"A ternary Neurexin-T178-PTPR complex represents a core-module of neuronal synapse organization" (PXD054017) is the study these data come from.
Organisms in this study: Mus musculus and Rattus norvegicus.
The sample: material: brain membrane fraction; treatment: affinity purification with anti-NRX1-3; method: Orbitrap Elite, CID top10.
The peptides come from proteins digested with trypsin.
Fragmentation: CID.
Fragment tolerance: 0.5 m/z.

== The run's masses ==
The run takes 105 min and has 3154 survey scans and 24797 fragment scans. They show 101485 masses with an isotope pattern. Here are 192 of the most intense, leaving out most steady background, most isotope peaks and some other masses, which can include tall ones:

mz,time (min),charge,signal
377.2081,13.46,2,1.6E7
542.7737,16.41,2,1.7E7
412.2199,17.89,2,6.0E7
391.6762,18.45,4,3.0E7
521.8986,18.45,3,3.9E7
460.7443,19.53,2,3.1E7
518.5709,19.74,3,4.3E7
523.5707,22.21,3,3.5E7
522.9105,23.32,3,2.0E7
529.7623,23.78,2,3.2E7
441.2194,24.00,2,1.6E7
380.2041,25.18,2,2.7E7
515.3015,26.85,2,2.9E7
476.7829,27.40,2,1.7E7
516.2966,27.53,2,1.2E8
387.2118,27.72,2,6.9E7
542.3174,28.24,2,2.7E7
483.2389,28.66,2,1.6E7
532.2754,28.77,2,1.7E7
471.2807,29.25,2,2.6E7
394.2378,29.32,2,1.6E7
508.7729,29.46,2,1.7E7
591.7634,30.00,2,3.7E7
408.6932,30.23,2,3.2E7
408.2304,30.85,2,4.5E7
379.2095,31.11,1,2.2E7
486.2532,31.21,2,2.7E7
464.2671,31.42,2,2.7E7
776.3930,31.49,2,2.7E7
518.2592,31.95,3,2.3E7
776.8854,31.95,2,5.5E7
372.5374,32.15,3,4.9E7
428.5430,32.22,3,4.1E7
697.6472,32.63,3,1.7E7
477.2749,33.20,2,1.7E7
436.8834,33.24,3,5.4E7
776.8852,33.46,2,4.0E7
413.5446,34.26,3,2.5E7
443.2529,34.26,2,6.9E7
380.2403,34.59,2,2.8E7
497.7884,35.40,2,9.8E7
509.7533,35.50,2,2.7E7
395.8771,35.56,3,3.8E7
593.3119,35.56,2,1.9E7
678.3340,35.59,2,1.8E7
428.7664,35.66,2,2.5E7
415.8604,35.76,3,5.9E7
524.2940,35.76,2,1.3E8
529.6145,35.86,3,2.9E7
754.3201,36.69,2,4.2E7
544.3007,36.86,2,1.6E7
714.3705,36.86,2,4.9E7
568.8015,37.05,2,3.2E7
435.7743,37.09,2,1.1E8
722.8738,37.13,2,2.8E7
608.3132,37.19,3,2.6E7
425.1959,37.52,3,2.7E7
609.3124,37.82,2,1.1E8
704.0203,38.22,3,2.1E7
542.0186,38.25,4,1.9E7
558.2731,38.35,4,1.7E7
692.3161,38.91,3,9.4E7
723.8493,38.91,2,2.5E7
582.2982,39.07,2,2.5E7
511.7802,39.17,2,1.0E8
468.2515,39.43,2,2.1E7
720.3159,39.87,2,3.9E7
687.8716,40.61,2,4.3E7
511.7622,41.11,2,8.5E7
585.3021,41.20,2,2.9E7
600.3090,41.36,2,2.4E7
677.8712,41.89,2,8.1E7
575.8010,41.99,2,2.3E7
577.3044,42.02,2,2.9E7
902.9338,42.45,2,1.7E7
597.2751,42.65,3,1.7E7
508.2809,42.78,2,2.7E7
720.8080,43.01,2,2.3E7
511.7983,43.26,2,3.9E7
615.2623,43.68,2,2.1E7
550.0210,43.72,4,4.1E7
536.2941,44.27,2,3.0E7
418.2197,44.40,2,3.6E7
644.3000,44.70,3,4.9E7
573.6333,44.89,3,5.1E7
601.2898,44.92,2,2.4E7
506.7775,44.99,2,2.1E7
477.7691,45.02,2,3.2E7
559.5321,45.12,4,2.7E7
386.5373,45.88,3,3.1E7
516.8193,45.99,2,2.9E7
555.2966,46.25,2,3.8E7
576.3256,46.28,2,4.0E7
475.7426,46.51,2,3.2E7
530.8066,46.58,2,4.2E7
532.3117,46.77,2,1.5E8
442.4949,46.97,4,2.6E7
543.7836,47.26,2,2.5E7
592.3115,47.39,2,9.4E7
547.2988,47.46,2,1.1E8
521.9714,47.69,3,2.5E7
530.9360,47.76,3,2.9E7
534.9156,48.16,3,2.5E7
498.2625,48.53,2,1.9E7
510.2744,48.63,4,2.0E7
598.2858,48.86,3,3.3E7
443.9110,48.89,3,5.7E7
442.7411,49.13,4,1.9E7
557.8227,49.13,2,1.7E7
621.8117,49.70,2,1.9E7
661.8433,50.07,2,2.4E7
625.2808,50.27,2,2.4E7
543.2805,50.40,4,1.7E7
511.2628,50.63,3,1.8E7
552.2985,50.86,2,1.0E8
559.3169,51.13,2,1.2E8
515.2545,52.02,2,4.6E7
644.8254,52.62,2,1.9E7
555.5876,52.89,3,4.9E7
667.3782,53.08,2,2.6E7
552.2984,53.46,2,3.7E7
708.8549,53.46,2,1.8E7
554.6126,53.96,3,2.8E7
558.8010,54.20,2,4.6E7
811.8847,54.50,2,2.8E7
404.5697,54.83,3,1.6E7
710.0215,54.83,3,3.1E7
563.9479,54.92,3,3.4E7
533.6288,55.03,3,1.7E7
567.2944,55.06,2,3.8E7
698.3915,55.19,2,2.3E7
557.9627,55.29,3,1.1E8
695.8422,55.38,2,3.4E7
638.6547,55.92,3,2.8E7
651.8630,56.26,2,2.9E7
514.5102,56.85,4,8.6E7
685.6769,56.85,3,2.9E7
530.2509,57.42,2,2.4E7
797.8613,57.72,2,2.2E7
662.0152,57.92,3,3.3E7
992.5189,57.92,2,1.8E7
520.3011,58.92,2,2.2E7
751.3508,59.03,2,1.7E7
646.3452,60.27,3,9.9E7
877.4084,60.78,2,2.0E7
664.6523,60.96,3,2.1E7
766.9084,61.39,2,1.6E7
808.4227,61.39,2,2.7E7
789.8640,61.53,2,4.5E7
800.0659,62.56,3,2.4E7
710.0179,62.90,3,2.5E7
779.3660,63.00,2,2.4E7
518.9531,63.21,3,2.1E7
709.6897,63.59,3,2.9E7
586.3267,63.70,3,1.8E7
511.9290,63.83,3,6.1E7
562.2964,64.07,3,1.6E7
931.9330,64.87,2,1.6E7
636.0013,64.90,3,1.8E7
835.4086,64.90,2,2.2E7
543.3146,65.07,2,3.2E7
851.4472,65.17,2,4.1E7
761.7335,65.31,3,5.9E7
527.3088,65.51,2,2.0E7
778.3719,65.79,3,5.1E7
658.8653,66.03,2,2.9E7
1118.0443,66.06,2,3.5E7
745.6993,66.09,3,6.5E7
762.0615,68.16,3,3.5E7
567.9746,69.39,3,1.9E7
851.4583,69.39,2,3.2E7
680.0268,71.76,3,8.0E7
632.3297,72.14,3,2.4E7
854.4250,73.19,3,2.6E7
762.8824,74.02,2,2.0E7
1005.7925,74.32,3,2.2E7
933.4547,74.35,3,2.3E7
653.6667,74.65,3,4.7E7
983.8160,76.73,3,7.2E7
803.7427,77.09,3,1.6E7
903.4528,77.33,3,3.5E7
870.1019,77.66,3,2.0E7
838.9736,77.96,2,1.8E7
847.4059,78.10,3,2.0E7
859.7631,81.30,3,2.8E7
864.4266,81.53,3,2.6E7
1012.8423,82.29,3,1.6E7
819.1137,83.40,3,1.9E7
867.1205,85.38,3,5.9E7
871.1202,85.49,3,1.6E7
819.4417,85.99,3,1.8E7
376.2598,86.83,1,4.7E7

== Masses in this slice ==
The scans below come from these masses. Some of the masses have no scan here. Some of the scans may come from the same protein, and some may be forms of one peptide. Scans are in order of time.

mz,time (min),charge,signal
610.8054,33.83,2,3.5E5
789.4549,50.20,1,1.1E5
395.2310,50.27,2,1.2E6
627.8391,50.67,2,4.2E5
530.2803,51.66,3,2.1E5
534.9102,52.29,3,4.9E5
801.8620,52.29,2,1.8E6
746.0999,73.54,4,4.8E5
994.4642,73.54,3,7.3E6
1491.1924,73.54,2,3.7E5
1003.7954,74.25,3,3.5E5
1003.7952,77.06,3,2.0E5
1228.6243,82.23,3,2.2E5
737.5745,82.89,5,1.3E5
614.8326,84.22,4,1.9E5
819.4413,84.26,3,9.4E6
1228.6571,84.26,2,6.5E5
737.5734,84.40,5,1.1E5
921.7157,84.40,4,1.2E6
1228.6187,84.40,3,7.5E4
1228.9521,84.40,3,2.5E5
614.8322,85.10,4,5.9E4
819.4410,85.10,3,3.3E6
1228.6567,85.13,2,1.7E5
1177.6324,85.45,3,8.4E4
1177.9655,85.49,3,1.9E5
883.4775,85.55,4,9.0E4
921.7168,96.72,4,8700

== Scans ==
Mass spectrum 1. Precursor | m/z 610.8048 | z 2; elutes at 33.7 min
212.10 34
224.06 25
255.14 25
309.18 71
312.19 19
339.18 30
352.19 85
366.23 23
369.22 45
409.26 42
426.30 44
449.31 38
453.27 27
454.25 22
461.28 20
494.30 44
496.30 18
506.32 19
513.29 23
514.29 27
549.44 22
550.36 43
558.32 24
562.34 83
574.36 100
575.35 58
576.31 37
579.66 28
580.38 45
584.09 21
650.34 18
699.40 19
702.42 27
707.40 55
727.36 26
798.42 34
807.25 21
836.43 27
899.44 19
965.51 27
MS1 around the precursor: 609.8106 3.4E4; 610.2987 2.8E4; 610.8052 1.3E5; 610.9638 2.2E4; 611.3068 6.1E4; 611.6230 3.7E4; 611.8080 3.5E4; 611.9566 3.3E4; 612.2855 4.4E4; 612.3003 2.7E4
Ranking:
1. [Formyl]-AREENVATFR	tentative, 55%
Protein: Neurexin-3 (Nrxn3, Q6P9K9), if the peptide is right
Marked peaks: {"y6": 707.40, "y4": 494.30, "b7": 798.42, "y7": 836.43, "y8": 965.51, "b4": 514.29, "b6": 727.36, "b8": 899.44, "a6": 699.40, "b4-H2O": 496.30}

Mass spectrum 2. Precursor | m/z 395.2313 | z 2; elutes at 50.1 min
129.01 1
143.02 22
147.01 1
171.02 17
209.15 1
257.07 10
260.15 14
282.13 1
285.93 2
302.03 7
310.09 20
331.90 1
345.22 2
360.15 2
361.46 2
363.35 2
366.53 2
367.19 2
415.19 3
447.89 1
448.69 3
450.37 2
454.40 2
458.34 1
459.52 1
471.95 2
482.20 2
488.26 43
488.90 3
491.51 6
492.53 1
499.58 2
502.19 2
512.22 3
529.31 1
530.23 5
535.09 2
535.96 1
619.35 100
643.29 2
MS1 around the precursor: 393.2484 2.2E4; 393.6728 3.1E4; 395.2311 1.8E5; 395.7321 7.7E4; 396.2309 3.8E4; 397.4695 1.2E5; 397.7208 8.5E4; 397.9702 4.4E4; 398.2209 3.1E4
Ranking:
1. GLMLDLK	firm, 99%
Protein: Neurexin-3 (Nrxn3, Q6P9K9)
Marked peaks: {"y5": 619.35, "y4": 488.26, "a2": 143.02, "y5++": 310.09, "b2": 171.02, "y2": 260.15, "b3": 302.03, "b5": 530.23, "b5-H2O": 512.22, "b4": 415.19, "b6": 643.29}

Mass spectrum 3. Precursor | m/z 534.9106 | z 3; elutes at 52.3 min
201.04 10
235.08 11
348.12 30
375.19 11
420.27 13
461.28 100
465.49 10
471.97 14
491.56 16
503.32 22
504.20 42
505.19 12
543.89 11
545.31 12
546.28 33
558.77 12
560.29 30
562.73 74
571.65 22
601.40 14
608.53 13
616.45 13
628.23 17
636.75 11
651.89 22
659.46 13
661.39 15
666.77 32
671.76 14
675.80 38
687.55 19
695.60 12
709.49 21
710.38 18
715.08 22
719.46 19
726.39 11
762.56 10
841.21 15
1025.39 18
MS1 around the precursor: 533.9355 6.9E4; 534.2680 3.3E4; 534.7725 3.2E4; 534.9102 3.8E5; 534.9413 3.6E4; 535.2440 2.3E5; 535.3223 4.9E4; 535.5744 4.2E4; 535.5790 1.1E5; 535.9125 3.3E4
Ranking:
1. FSMDC[Carbamidomethyl]AETTVLSNK	good, 90%
Protein: Neurexin-3 (Nrxn3, Q6P9K9)
Marked peaks: {"y4": 461.28, "b10-H2O++": 562.73, "y12-H2O++": 675.80, "y5": 560.29, "y3": 348.12, "b10++": 571.65, "b11++": 628.23, "y6": 661.39, "b7": 841.21, "b12++": 671.76, "b8++": 471.97, "b2": 235.08}

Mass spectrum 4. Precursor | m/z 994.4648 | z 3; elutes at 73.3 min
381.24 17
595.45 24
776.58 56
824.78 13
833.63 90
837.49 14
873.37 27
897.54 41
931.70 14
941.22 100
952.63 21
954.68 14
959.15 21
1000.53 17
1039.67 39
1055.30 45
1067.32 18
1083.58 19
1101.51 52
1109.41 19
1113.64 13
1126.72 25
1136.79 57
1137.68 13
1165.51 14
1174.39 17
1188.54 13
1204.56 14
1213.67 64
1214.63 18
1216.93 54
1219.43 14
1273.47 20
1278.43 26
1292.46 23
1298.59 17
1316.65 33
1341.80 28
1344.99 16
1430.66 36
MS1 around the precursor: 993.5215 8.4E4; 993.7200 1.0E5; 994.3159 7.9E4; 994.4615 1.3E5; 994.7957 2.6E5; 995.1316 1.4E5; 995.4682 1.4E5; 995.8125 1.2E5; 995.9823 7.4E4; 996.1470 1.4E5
Ranking:
1. GSEYLC[Carbamidomethyl]YDLSQNPIQSSSDEITLSFK	firm, 99%
Protein: Neurexin-3 (Nrxn3, Q6P9K9)
Marked peaks: {"y17++": 941.22, "y15++": 833.63, "y11": 1213.67, "y20++": 1136.79, "y14++": 776.58, "y21++": 1216.93, "b9": 1101.51, "y19++": 1055.30, "y16++": 897.54, "y9": 1039.67, "b12": 1430.66, "b11": 1316.65, "y12": 1341.80, "b7": 873.37, "y10": 1126.72, "y5": 595.45, "b23-H2O++": 1292.46, "y8": 952.63, "y22++": 1273.47, "b9-H2O": 1083.58, "y11 M+1": 1214.63, "y3": 381.24, "b11-H2O": 1298.59, "b24++": 1344.99, "y7": 837.49, "b10": 1188.54}

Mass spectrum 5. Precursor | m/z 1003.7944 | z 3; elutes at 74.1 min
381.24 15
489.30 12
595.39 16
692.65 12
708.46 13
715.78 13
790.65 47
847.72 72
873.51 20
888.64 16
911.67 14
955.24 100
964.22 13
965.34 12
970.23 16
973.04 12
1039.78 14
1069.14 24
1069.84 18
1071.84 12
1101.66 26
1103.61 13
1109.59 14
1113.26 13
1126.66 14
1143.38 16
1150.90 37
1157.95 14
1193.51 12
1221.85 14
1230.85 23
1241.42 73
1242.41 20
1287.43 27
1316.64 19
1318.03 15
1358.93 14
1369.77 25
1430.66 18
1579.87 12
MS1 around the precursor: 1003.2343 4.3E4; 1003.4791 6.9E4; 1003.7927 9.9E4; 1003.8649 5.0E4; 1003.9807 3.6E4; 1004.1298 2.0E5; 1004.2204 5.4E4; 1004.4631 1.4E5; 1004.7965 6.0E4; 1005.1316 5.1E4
Against scan 4, the neutral mass is about 27.99 Da heavier. Shared peaks include scan 4's b7, b9, b11, b12, y3, y5, y9 and y10. Shifted by that mass, divided by the ion's charge: that scan's b24++ to 1358.93, y11 to 1241.42, y12 to 1369.77, y14++ to 790.65, y15++ to 847.72.
Ranking:
1. GSEYLC[Carbamidomethyl]YDLSQNPIQS[Formyl]SSDEITLSFK	fair, 80%
2. GSEYLC[Carbamidomethyl]YDLSQNPIQSS[Formyl]SDEITLSFK	speculative, 5%
Same sequence; the site is what is uncertain.
Protein: Neurexin-3 (Nrxn3, Q6P9K9)
Marked peaks for the first candidate: {"y17++": 955.24, "y11": 1241.42, "y15++": 847.72, "y14++": 790.65, "y20++": 1150.90, "y22++": 1287.43, "b9": 1101.66, "y12": 1369.77, "y19++": 1069.14, "y21++": 1230.85, "y11 M+1": 1242.41, "b7": 873.51, "b11": 1316.64, "b12": 1430.66, "y5": 595.39, "y3": 381.24, "y10-NH3": 1109.59, "y9": 1039.78, "y16++": 911.67, "y21-H2O++": 1221.85, "y10": 1126.66, "b24++": 1358.93, "y6": 708.46, "y14": 1579.87}

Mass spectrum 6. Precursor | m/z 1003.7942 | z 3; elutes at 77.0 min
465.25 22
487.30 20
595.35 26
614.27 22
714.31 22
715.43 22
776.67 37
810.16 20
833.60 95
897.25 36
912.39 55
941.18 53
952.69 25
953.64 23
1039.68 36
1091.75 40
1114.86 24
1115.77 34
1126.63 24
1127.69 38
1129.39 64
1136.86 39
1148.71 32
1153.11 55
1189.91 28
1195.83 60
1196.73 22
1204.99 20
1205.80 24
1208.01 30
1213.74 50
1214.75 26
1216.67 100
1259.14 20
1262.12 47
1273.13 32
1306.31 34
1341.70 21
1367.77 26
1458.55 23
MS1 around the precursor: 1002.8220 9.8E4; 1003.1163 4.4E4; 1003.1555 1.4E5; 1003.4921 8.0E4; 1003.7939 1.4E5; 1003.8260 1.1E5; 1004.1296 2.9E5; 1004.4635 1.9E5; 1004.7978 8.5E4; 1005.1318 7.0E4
Ranking:
1. [Formyl]-GSEYLC[Carbamidomethyl]YDLSQNPIQSSSDEITLSFK	speculative, 20%
2. GS[Formyl]EYLC[Carbamidomethyl]YDLSQNPIQSSSDEITLSFK	speculative, 15%
Same sequence; the site is what is uncertain.
Protein: Neurexin-3 (Nrxn3, Q6P9K9), if the peptide is right
Marked peaks for the first candidate: {"b10 or y21++": 1216.67, "y15++": 833.60, "b9": 1129.39, "y17++": 941.18, "y11": 1213.74, "y20++": 1136.86, "y14++": 776.67, "y9": 1039.68, "b23-H2O++": 1306.31, "y22++": 1273.13, "b21++": 1208.01, "y5": 595.35, "y11 M+1": 1214.75, "y8": 952.69, "y10": 1126.63, "b12": 1458.55, "b4": 465.25, "y12": 1341.70}

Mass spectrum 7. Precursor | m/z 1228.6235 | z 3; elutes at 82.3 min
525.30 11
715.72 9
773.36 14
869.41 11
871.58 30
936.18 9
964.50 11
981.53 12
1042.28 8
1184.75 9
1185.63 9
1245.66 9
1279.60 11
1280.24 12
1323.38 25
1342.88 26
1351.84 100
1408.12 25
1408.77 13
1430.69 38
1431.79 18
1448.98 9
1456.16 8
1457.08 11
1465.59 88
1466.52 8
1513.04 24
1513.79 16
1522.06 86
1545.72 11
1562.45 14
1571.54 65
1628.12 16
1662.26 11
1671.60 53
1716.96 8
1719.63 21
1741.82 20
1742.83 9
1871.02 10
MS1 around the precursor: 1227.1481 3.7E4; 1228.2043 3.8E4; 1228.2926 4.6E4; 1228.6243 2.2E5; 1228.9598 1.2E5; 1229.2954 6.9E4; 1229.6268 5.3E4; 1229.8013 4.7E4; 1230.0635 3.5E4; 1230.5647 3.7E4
Ranking:
1. DGAVSLVINLGSGAFEAIVEPVN[Deamidated]GKFNDNAWHDVK	good, 90%
Protein: Neurexin-3 (Nrxn3, Q6P9K9)
Marked peaks: {"y25++": 1351.84, "y27++ or b29++": 1465.59, "y28++": 1522.06, "y29++": 1571.54, "y31++": 1671.60, "y12": 1430.69, "y15++": 871.58, "y26++ or b28++": 1408.12, "y24++": 1323.38, "b33++": 1719.63, "y15": 1741.82, "y12 M+1": 1431.79, "y30++": 1628.12, "y29-H2O++": 1562.45, "y13++": 773.36, "y23++": 1279.60, "y13": 1545.72, "b32++": 1662.26, "y7": 869.41, "b6-H2O": 525.30, "b10-H2O": 964.50, "y16": 1871.02, "y15 M+1": 1742.83, "y16++": 936.18, "y10": 1245.66, "y27-H2O++ or b29-H2O++": 1456.16}

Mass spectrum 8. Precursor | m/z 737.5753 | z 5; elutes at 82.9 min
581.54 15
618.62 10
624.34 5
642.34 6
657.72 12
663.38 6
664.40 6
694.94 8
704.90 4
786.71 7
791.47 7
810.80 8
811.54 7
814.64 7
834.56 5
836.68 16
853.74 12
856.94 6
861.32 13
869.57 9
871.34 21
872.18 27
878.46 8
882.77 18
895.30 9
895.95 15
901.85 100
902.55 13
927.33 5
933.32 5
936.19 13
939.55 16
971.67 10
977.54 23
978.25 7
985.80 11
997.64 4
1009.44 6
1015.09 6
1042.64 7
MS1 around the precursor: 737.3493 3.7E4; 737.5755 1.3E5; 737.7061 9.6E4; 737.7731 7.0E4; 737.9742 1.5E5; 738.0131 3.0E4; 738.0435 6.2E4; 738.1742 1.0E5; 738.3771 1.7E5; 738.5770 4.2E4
Ranking:
1. DGAVSLVINLGSGAFEAIVEPVN[Deamidated]GKFNDNAWHDVK	tentative, 55%
2. DGAVSLVINLGSGAFEAIVEPVNGKFN[Deamidated]DNAWHDVK	speculative, 10%
3. DGAVSLVINLGSGAFEAIVEPVNGKFNDN[Deamidated]AWHDVK	speculative, 10%
Same sequence; the site is what is uncertain.
Protein: Neurexin-3 (Nrxn3, Q6P9K9), if the peptide is right
Marked peaks for the first candidate: {"y25+++": 901.85, "y24+++": 882.77, "y16++": 936.19, "y23+++": 853.74, "y17+++": 657.72, "y17++": 985.80, "b9 or y7": 869.57, "b7": 642.34, "b7-H2O": 624.34}

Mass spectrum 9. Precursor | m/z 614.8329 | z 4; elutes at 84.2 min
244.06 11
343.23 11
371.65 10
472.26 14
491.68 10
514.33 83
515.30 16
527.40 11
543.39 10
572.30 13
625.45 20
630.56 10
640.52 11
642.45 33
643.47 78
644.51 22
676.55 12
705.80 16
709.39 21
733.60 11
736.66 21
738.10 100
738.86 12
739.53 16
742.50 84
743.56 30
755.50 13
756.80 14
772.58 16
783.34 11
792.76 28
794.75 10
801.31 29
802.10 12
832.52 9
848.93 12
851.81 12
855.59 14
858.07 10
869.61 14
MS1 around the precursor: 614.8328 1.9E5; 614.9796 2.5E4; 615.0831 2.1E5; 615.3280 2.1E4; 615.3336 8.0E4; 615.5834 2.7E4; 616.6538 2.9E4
Compared with scan 7, the neutral mass is about 1227.55 Da lighter. Shifted by that mass, divided by the ion's charge: that scan's y15 to 514.33 (y5 here), y16 to 643.47 (y6 here), y24++ to 709.39 (y14++ here), y25++ to 738.10 (y15++ here).
Ranking:
1. DGAVSLVINLGSGAFEAIVEPVNGK	firm, 99%
Protein: Neurexin-3 (Nrxn3, Q6P9K9)
Marked peaks: {"y15++": 738.10, "y7": 742.50, "y5": 514.33, "y6": 643.47, "b7": 642.45, "y7 M+1": 743.56, "y6 M+1": 644.51, "y14++": 709.39, "y5 M+1": 515.30, "y8": 855.59, "b9": 869.61, "b8": 755.50, "y17++": 851.81, "b4": 343.23, "y16++": 794.75, "b18++": 858.07, "b6": 543.39}

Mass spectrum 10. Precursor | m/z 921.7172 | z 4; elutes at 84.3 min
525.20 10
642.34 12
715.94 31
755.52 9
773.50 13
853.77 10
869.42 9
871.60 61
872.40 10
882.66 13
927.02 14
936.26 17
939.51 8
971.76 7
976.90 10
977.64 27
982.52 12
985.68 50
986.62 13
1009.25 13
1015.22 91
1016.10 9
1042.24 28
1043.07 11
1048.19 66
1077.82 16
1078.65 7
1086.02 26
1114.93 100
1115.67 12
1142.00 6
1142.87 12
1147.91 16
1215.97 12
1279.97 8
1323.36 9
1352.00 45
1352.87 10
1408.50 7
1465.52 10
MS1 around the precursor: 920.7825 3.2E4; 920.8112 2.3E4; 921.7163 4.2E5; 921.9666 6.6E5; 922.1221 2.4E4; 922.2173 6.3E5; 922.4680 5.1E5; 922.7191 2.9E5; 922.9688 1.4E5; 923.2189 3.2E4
The same neutral mass as scan 7, at another charge, but 2 min later. Shared peaks include scan 7's y13++, y15++, y16++, y23++, y24++ and y25++.
Ranking:
1. DGAVSLVINLGSGAFEAIVEPVN[Deamidated]GKFNDNAWHDVK	good, 90%
2. DGAVSLVINLGSGAFEAIVEPVNGKFN[Deamidated]DNAWHDVK	speculative, 5%
Same sequence; the site is what is uncertain.
Protein: Neurexin-3 (Nrxn3, Q6P9K9)
Marked peaks for the first candidate: {"y31+++": 1114.93, "y28+++": 1015.22, "y29+++": 1048.19, "y15++": 871.60, "y17++": 985.68, "y25++": 1352.00, "y12++": 715.94, "y18++": 1042.24, "y16++": 936.26, "y19++": 1077.82, "y24+++": 882.66, "y13++": 773.50, "y21++": 1215.97, "b7": 642.34, "b10": 982.52, "b6-H2O": 525.20, "b29++ or y27++": 1465.52, "y23+++": 853.77, "b8 or y6": 755.52, "y7 or b9": 869.42, "y24++": 1323.36, "y26+++": 939.51, "y23++": 1279.97}

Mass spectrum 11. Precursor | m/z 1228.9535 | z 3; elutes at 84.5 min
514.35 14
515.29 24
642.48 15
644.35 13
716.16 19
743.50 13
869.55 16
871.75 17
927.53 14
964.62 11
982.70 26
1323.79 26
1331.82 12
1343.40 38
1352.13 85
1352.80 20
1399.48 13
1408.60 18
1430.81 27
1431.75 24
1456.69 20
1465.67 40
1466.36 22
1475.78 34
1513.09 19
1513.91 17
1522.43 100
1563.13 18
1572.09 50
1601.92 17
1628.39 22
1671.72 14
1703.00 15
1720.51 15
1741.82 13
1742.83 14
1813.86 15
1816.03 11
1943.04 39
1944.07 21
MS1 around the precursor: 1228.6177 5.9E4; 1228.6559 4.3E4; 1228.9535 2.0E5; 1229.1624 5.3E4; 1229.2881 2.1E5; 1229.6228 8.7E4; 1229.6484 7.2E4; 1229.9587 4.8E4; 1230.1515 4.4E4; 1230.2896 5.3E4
Ranking:
1. DGAVSLVINLGSGAFEAIVEPVN[Deamidated]GKFNDNAWHDVK as its M+1 isotope	tentative, 55%
2. DGAVSLVINLGSGAFEAIVEPVNGKFNDN[Deamidated]AWHDVK as its M+1 isotope	speculative, 5%
3. DGAVSLVINLGSGAFEAIVEPVNGKFN[Deamidated]DNAWHDVK as its M+1 isotope	speculative, 5%
Protein: Neurexin-3 (Nrxn3, Q6P9K9), if the peptide is right
Marked peaks for the first candidate: {"y25++": 1352.13, "b29++ or y27++": 1465.67, "b20": 1943.04, "y12": 1430.81, "b10": 982.70, "y12 M+1": 1431.75, "a6": 515.29, "b20 M+1": 1944.07, "y28-H2O++": 1513.09, "y12++": 716.16, "b28++ or y26++": 1408.60, "y15++": 871.75, "b17": 1601.92, "y7 or b9": 869.55, "b7": 642.48, "y31++": 1671.72, "y15 M+1": 1742.83, "y15": 1741.82, "b28-H2O++ or y26-H2O++": 1399.48, "b10-H2O": 964.62}

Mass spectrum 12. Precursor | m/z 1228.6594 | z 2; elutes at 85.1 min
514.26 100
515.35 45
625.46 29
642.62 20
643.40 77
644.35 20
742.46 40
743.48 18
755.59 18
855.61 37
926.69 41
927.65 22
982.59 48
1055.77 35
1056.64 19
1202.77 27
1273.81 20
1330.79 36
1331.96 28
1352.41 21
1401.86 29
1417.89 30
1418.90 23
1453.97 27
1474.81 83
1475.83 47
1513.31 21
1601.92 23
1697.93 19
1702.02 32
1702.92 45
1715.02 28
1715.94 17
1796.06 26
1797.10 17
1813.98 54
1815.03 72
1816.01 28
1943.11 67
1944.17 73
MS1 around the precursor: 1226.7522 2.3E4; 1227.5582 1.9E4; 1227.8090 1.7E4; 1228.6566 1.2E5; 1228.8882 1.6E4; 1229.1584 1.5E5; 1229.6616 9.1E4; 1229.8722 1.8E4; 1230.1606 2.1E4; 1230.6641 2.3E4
The same neutral mass as scan 9, at another charge. The peaks in common include that scan's b7, b8, y5, y6, y7 and y8.
Ranking:
1. DGAVSLVINLGSGAFEAIVEPVNGK	firm, 99%
Protein: Neurexin-3 (Nrxn3, Q6P9K9)
Marked peaks: {"y5": 514.26, "y15": 1474.81, "y6": 643.40, "b20 M+1": 1944.17, "y18": 1815.03, "b20": 1943.11, "b19": 1813.98, "b10": 982.59, "y15 M+1": 1475.83, "y5 M+1": 515.35, "y9": 926.69, "y7": 742.46, "y8": 855.61, "y13": 1330.79, "y10": 1055.77, "y17": 1702.02, "y14": 1417.89, "b15": 1401.86, "y6-H2O or b7-NH3": 625.46, "y18 M+1": 1816.01, "y13 M+1": 1331.96, "b18": 1715.02, "y11": 1202.77, "b19-H2O": 1796.06, "y14 M+1": 1418.90, "b17": 1601.92, "y9 M+1": 927.65, "y12": 1273.81, "y6 M+1": 644.35, "b7": 642.62, "y10 M+1": 1056.64, "b18-NH3": 1697.93, "b8": 755.59, "y7 M+1": 743.48, "b19-H2O M+1": 1797.10, "b18 M+1": 1715.94}

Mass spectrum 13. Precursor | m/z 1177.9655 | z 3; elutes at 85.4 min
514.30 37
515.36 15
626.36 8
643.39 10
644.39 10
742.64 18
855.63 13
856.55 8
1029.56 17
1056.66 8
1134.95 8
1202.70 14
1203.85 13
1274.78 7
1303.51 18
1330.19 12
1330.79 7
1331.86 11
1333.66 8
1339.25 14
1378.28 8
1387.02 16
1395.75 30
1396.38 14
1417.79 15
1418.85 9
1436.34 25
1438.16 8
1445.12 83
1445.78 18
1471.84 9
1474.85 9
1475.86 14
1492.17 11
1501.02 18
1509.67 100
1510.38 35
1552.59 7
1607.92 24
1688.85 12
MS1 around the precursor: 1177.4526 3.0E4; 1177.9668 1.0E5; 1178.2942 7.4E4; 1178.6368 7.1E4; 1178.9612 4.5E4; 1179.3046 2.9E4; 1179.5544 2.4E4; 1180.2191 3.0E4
Ranking:
1. SADYVN[Deamidated]LALKDGAVSLVINLGSGAFEAIVEPVNGK	tentative, 50%
2. SADYVNLALKDGAVSLVIN[Deamidated]LGSGAFEAIVEPVNGK	speculative, 20%
Same sequence; the site is what is uncertain.
Protein: Neurexin-3 (Nrxn3, Q6P9K9), if the peptide is right
Marked peaks for the first candidate: {"b30++": 1509.67, "b29++": 1445.12, "y5": 514.30, "b28++": 1395.75, "b29-H2O++": 1436.34, "b32++": 1607.92, "b30-H2O++": 1501.02, "y7": 742.64, "b20++": 1029.56, "b28-H2O++": 1387.02, "y14": 1417.79, "y5 M+1": 515.36, "b27++": 1339.25, "y11": 1202.70, "y11 M+1": 1203.85, "y8": 855.63, "b27-H2O++": 1330.19, "y6": 643.39, "y15": 1474.85, "y8 M+1": 856.55, "y6-NH3": 626.36, "y13": 1330.79}

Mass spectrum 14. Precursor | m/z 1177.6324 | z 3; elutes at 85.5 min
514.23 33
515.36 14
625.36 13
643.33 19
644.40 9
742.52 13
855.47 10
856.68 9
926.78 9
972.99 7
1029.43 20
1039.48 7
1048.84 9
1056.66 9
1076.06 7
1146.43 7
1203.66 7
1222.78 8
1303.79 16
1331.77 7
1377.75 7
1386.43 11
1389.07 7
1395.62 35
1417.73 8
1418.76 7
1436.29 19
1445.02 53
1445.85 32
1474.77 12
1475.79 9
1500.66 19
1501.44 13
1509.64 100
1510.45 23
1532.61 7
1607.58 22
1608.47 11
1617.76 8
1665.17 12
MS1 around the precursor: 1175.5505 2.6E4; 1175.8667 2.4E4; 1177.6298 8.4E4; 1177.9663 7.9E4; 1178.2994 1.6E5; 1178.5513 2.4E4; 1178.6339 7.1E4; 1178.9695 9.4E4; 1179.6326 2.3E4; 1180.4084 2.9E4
Relative to scan 12, the neutral mass is about 1074.57 Da heavier. Shared peaks include that scan's y5, y6, y7, y8 and y15.
Ranking:
1. SADYVNLALKDGAVSLVINLGSGAFEAIVEPVNGK	good, 90%
Protein: Neurexin-3 (Nrxn3, Q6P9K9)
Marked peaks: {"b30++": 1509.64, "b29++": 1445.02, "b28++": 1395.62, "y5": 514.23, "b32++": 1607.58, "b20++": 1029.43, "y6": 643.33, "y5 M+1": 515.36, "y6-H2O": 625.36, "y7": 742.52, "y15": 1474.77, "b28-H2O++": 1386.43, "y8": 855.47, "y15 M+1": 1475.79, "y6 M+1": 644.40, "b21-H2O++ or y21-H2O++": 1048.84, "y14 or b14": 1417.73, "b16": 1617.76, "b19++": 972.99}

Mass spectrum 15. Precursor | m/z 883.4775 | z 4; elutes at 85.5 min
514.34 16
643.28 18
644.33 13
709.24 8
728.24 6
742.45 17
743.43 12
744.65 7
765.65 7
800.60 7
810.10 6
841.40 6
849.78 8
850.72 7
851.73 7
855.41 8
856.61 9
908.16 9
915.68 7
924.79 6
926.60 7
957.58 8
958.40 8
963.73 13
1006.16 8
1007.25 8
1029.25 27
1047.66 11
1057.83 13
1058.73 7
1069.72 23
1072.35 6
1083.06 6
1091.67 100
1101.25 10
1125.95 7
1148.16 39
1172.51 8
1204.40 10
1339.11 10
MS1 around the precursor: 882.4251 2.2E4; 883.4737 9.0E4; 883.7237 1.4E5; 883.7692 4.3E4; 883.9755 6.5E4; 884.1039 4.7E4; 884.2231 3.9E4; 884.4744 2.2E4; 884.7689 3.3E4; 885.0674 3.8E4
Same neutral mass as scan 14, at another charge and at about the same time. Shared peaks include scan 14's b20++, y5, y6, y7 and y8.
Ranking:
1. SADYVNLALKDGAVSLVINLGSGAFEAIVEPVNGK	good, 90%
Protein: Neurexin-3 (Nrxn3, Q6P9K9)
Marked peaks: {"b20++": 1029.25, "y6": 643.28, "y7": 742.45, "y5": 514.34, "y21++ or b21++": 1057.83, "b19-H2O++": 963.73, "a10": 1047.66, "b27++": 1339.11, "b22++": 1101.25, "y18++": 908.16, "y19++": 957.58, "b11-H2O": 1172.51, "y8": 855.41, "b18++": 915.68, "y9": 926.60, "y17++": 851.73}

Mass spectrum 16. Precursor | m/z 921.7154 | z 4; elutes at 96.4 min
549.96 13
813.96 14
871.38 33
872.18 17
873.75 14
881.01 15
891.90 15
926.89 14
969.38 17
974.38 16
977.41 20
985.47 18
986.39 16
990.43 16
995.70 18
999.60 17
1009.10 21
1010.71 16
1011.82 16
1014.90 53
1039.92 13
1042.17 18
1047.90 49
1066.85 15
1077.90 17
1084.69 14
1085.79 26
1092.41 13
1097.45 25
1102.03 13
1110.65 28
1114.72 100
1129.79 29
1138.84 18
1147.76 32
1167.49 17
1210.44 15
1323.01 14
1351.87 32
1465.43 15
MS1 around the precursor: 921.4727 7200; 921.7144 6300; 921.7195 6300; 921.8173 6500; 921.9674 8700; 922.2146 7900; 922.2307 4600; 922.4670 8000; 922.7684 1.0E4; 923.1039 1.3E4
The same precursor as scan 10, but 12 min later. Recurring here: scan 10's y17++, y18++, y19++, y24++, y25++, y28+++, y29+++ and y31+++.
Ranking:
1. DGAVSLVINLGSGAFEAIVEPVN[Deamidated]GKFNDNAWHDVK	fair, 70%
2. DGAVSLVINLGSGAFEAIVEPVNGKFN[Deamidated]DNAWHDVK	speculative, 15%
Same sequence; the site is what is uncertain.
Protein: Neurexin-3 (Nrxn3, Q6P9K9)
Marked peaks for the first candidate: {"y31+++": 1114.72, "y28+++": 1014.90, "y29+++": 1047.90, "y15++": 871.38, "y25++": 1351.87, "y32+++": 1147.76, "y30+++": 1085.79, "y18++": 1042.17, "y17++": 985.47, "y19++": 1077.90, "y27++ or b29++": 1465.43, "y24++": 1323.01, "y9++": 549.96}

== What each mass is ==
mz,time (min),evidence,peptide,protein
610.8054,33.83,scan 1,[Formyl]-AREENVATFR (uncertain),"Nrxn3, if the peptide is right"
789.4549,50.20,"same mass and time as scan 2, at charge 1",GLMLDLK,Nrxn3
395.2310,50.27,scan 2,GLMLDLK,Nrxn3
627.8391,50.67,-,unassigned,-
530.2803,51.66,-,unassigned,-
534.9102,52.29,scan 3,FSMDC[Carbamidomethyl]AETTVLSNK,Nrxn3
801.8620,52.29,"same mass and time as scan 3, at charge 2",FSMDC[Carbamidomethyl]AETTVLSNK,Nrxn3
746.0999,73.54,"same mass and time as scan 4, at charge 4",GSEYLC[Carbamidomethyl]YDLSQNPIQSSSDEITLSFK,Nrxn3
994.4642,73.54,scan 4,GSEYLC[Carbamidomethyl]YDLSQNPIQSSSDEITLSFK,Nrxn3
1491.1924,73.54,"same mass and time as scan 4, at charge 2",GSEYLC[Carbamidomethyl]YDLSQNPIQSSSDEITLSFK,Nrxn3
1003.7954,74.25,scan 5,GSEYLC[Carbamidomethyl]YDLSQNPIQS[Formyl]SSDEITLSFK (site uncertain),Nrxn3
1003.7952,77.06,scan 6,[Formyl]-GSEYLC[Carbamidomethyl]YDLSQNPIQSSSDEITLSFK (only a guess),"Nrxn3, if the peptide is right"
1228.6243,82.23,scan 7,DGAVSLVINLGSGAFEAIVEPVN[Deamidated]GKFNDNAWHDVK,Nrxn3
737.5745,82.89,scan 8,DGAVSLVINLGSGAFEAIVEPVN[Deamidated]GKFNDNAWHDVK (uncertain),"Nrxn3, if the peptide is right"
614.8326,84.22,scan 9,DGAVSLVINLGSGAFEAIVEPVNGK,Nrxn3
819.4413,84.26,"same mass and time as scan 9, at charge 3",DGAVSLVINLGSGAFEAIVEPVNGK,Nrxn3
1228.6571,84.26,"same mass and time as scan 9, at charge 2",DGAVSLVINLGSGAFEAIVEPVNGK,Nrxn3
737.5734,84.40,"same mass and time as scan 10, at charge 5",DGAVSLVINLGSGAFEAIVEPVN[Deamidated]GKFNDNAWHDVK (site uncertain),Nrxn3
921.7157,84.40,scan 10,DGAVSLVINLGSGAFEAIVEPVN[Deamidated]GKFNDNAWHDVK (site uncertain),Nrxn3
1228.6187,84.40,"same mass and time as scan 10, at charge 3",DGAVSLVINLGSGAFEAIVEPVN[Deamidated]GKFNDNAWHDVK (site uncertain),Nrxn3
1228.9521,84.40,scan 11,DGAVSLVINLGSGAFEAIVEPVN[Deamidated]GKFNDNAWHDVK as its M+1 isotope (uncertain),"Nrxn3, if the peptide is right"
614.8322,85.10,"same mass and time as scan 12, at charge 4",DGAVSLVINLGSGAFEAIVEPVNGK,Nrxn3
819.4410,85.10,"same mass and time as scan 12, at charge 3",DGAVSLVINLGSGAFEAIVEPVNGK,Nrxn3
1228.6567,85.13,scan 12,DGAVSLVINLGSGAFEAIVEPVNGK,Nrxn3
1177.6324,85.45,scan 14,SADYVNLALKDGAVSLVINLGSGAFEAIVEPVNGK,Nrxn3
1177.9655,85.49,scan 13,SADYVN[Deamidated]LALKDGAVSLVINLGSGAFEAIVEPVNGK (only a guess),"Nrxn3, if the peptide is right"
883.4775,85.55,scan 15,SADYVNLALKDGAVSLVINLGSGAFEAIVEPVNGK,Nrxn3
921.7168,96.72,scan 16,DGAVSLVINLGSGAFEAIVEPVN[Deamidated]GKFNDNAWHDVK (site uncertain),Nrxn3

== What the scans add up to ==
- Scans 2, 3, 4, 5, 7, 9, 10, 12, 14, 15 and 16: 6 peptides of Neurexin-3 (Nrxn3, Q6P9K9). These scans cover residues 89-102, 174-180, 263-288 and 302-346 of its 1571 residues. Scans 1, 6, 8, 11 and 13 may belong here too.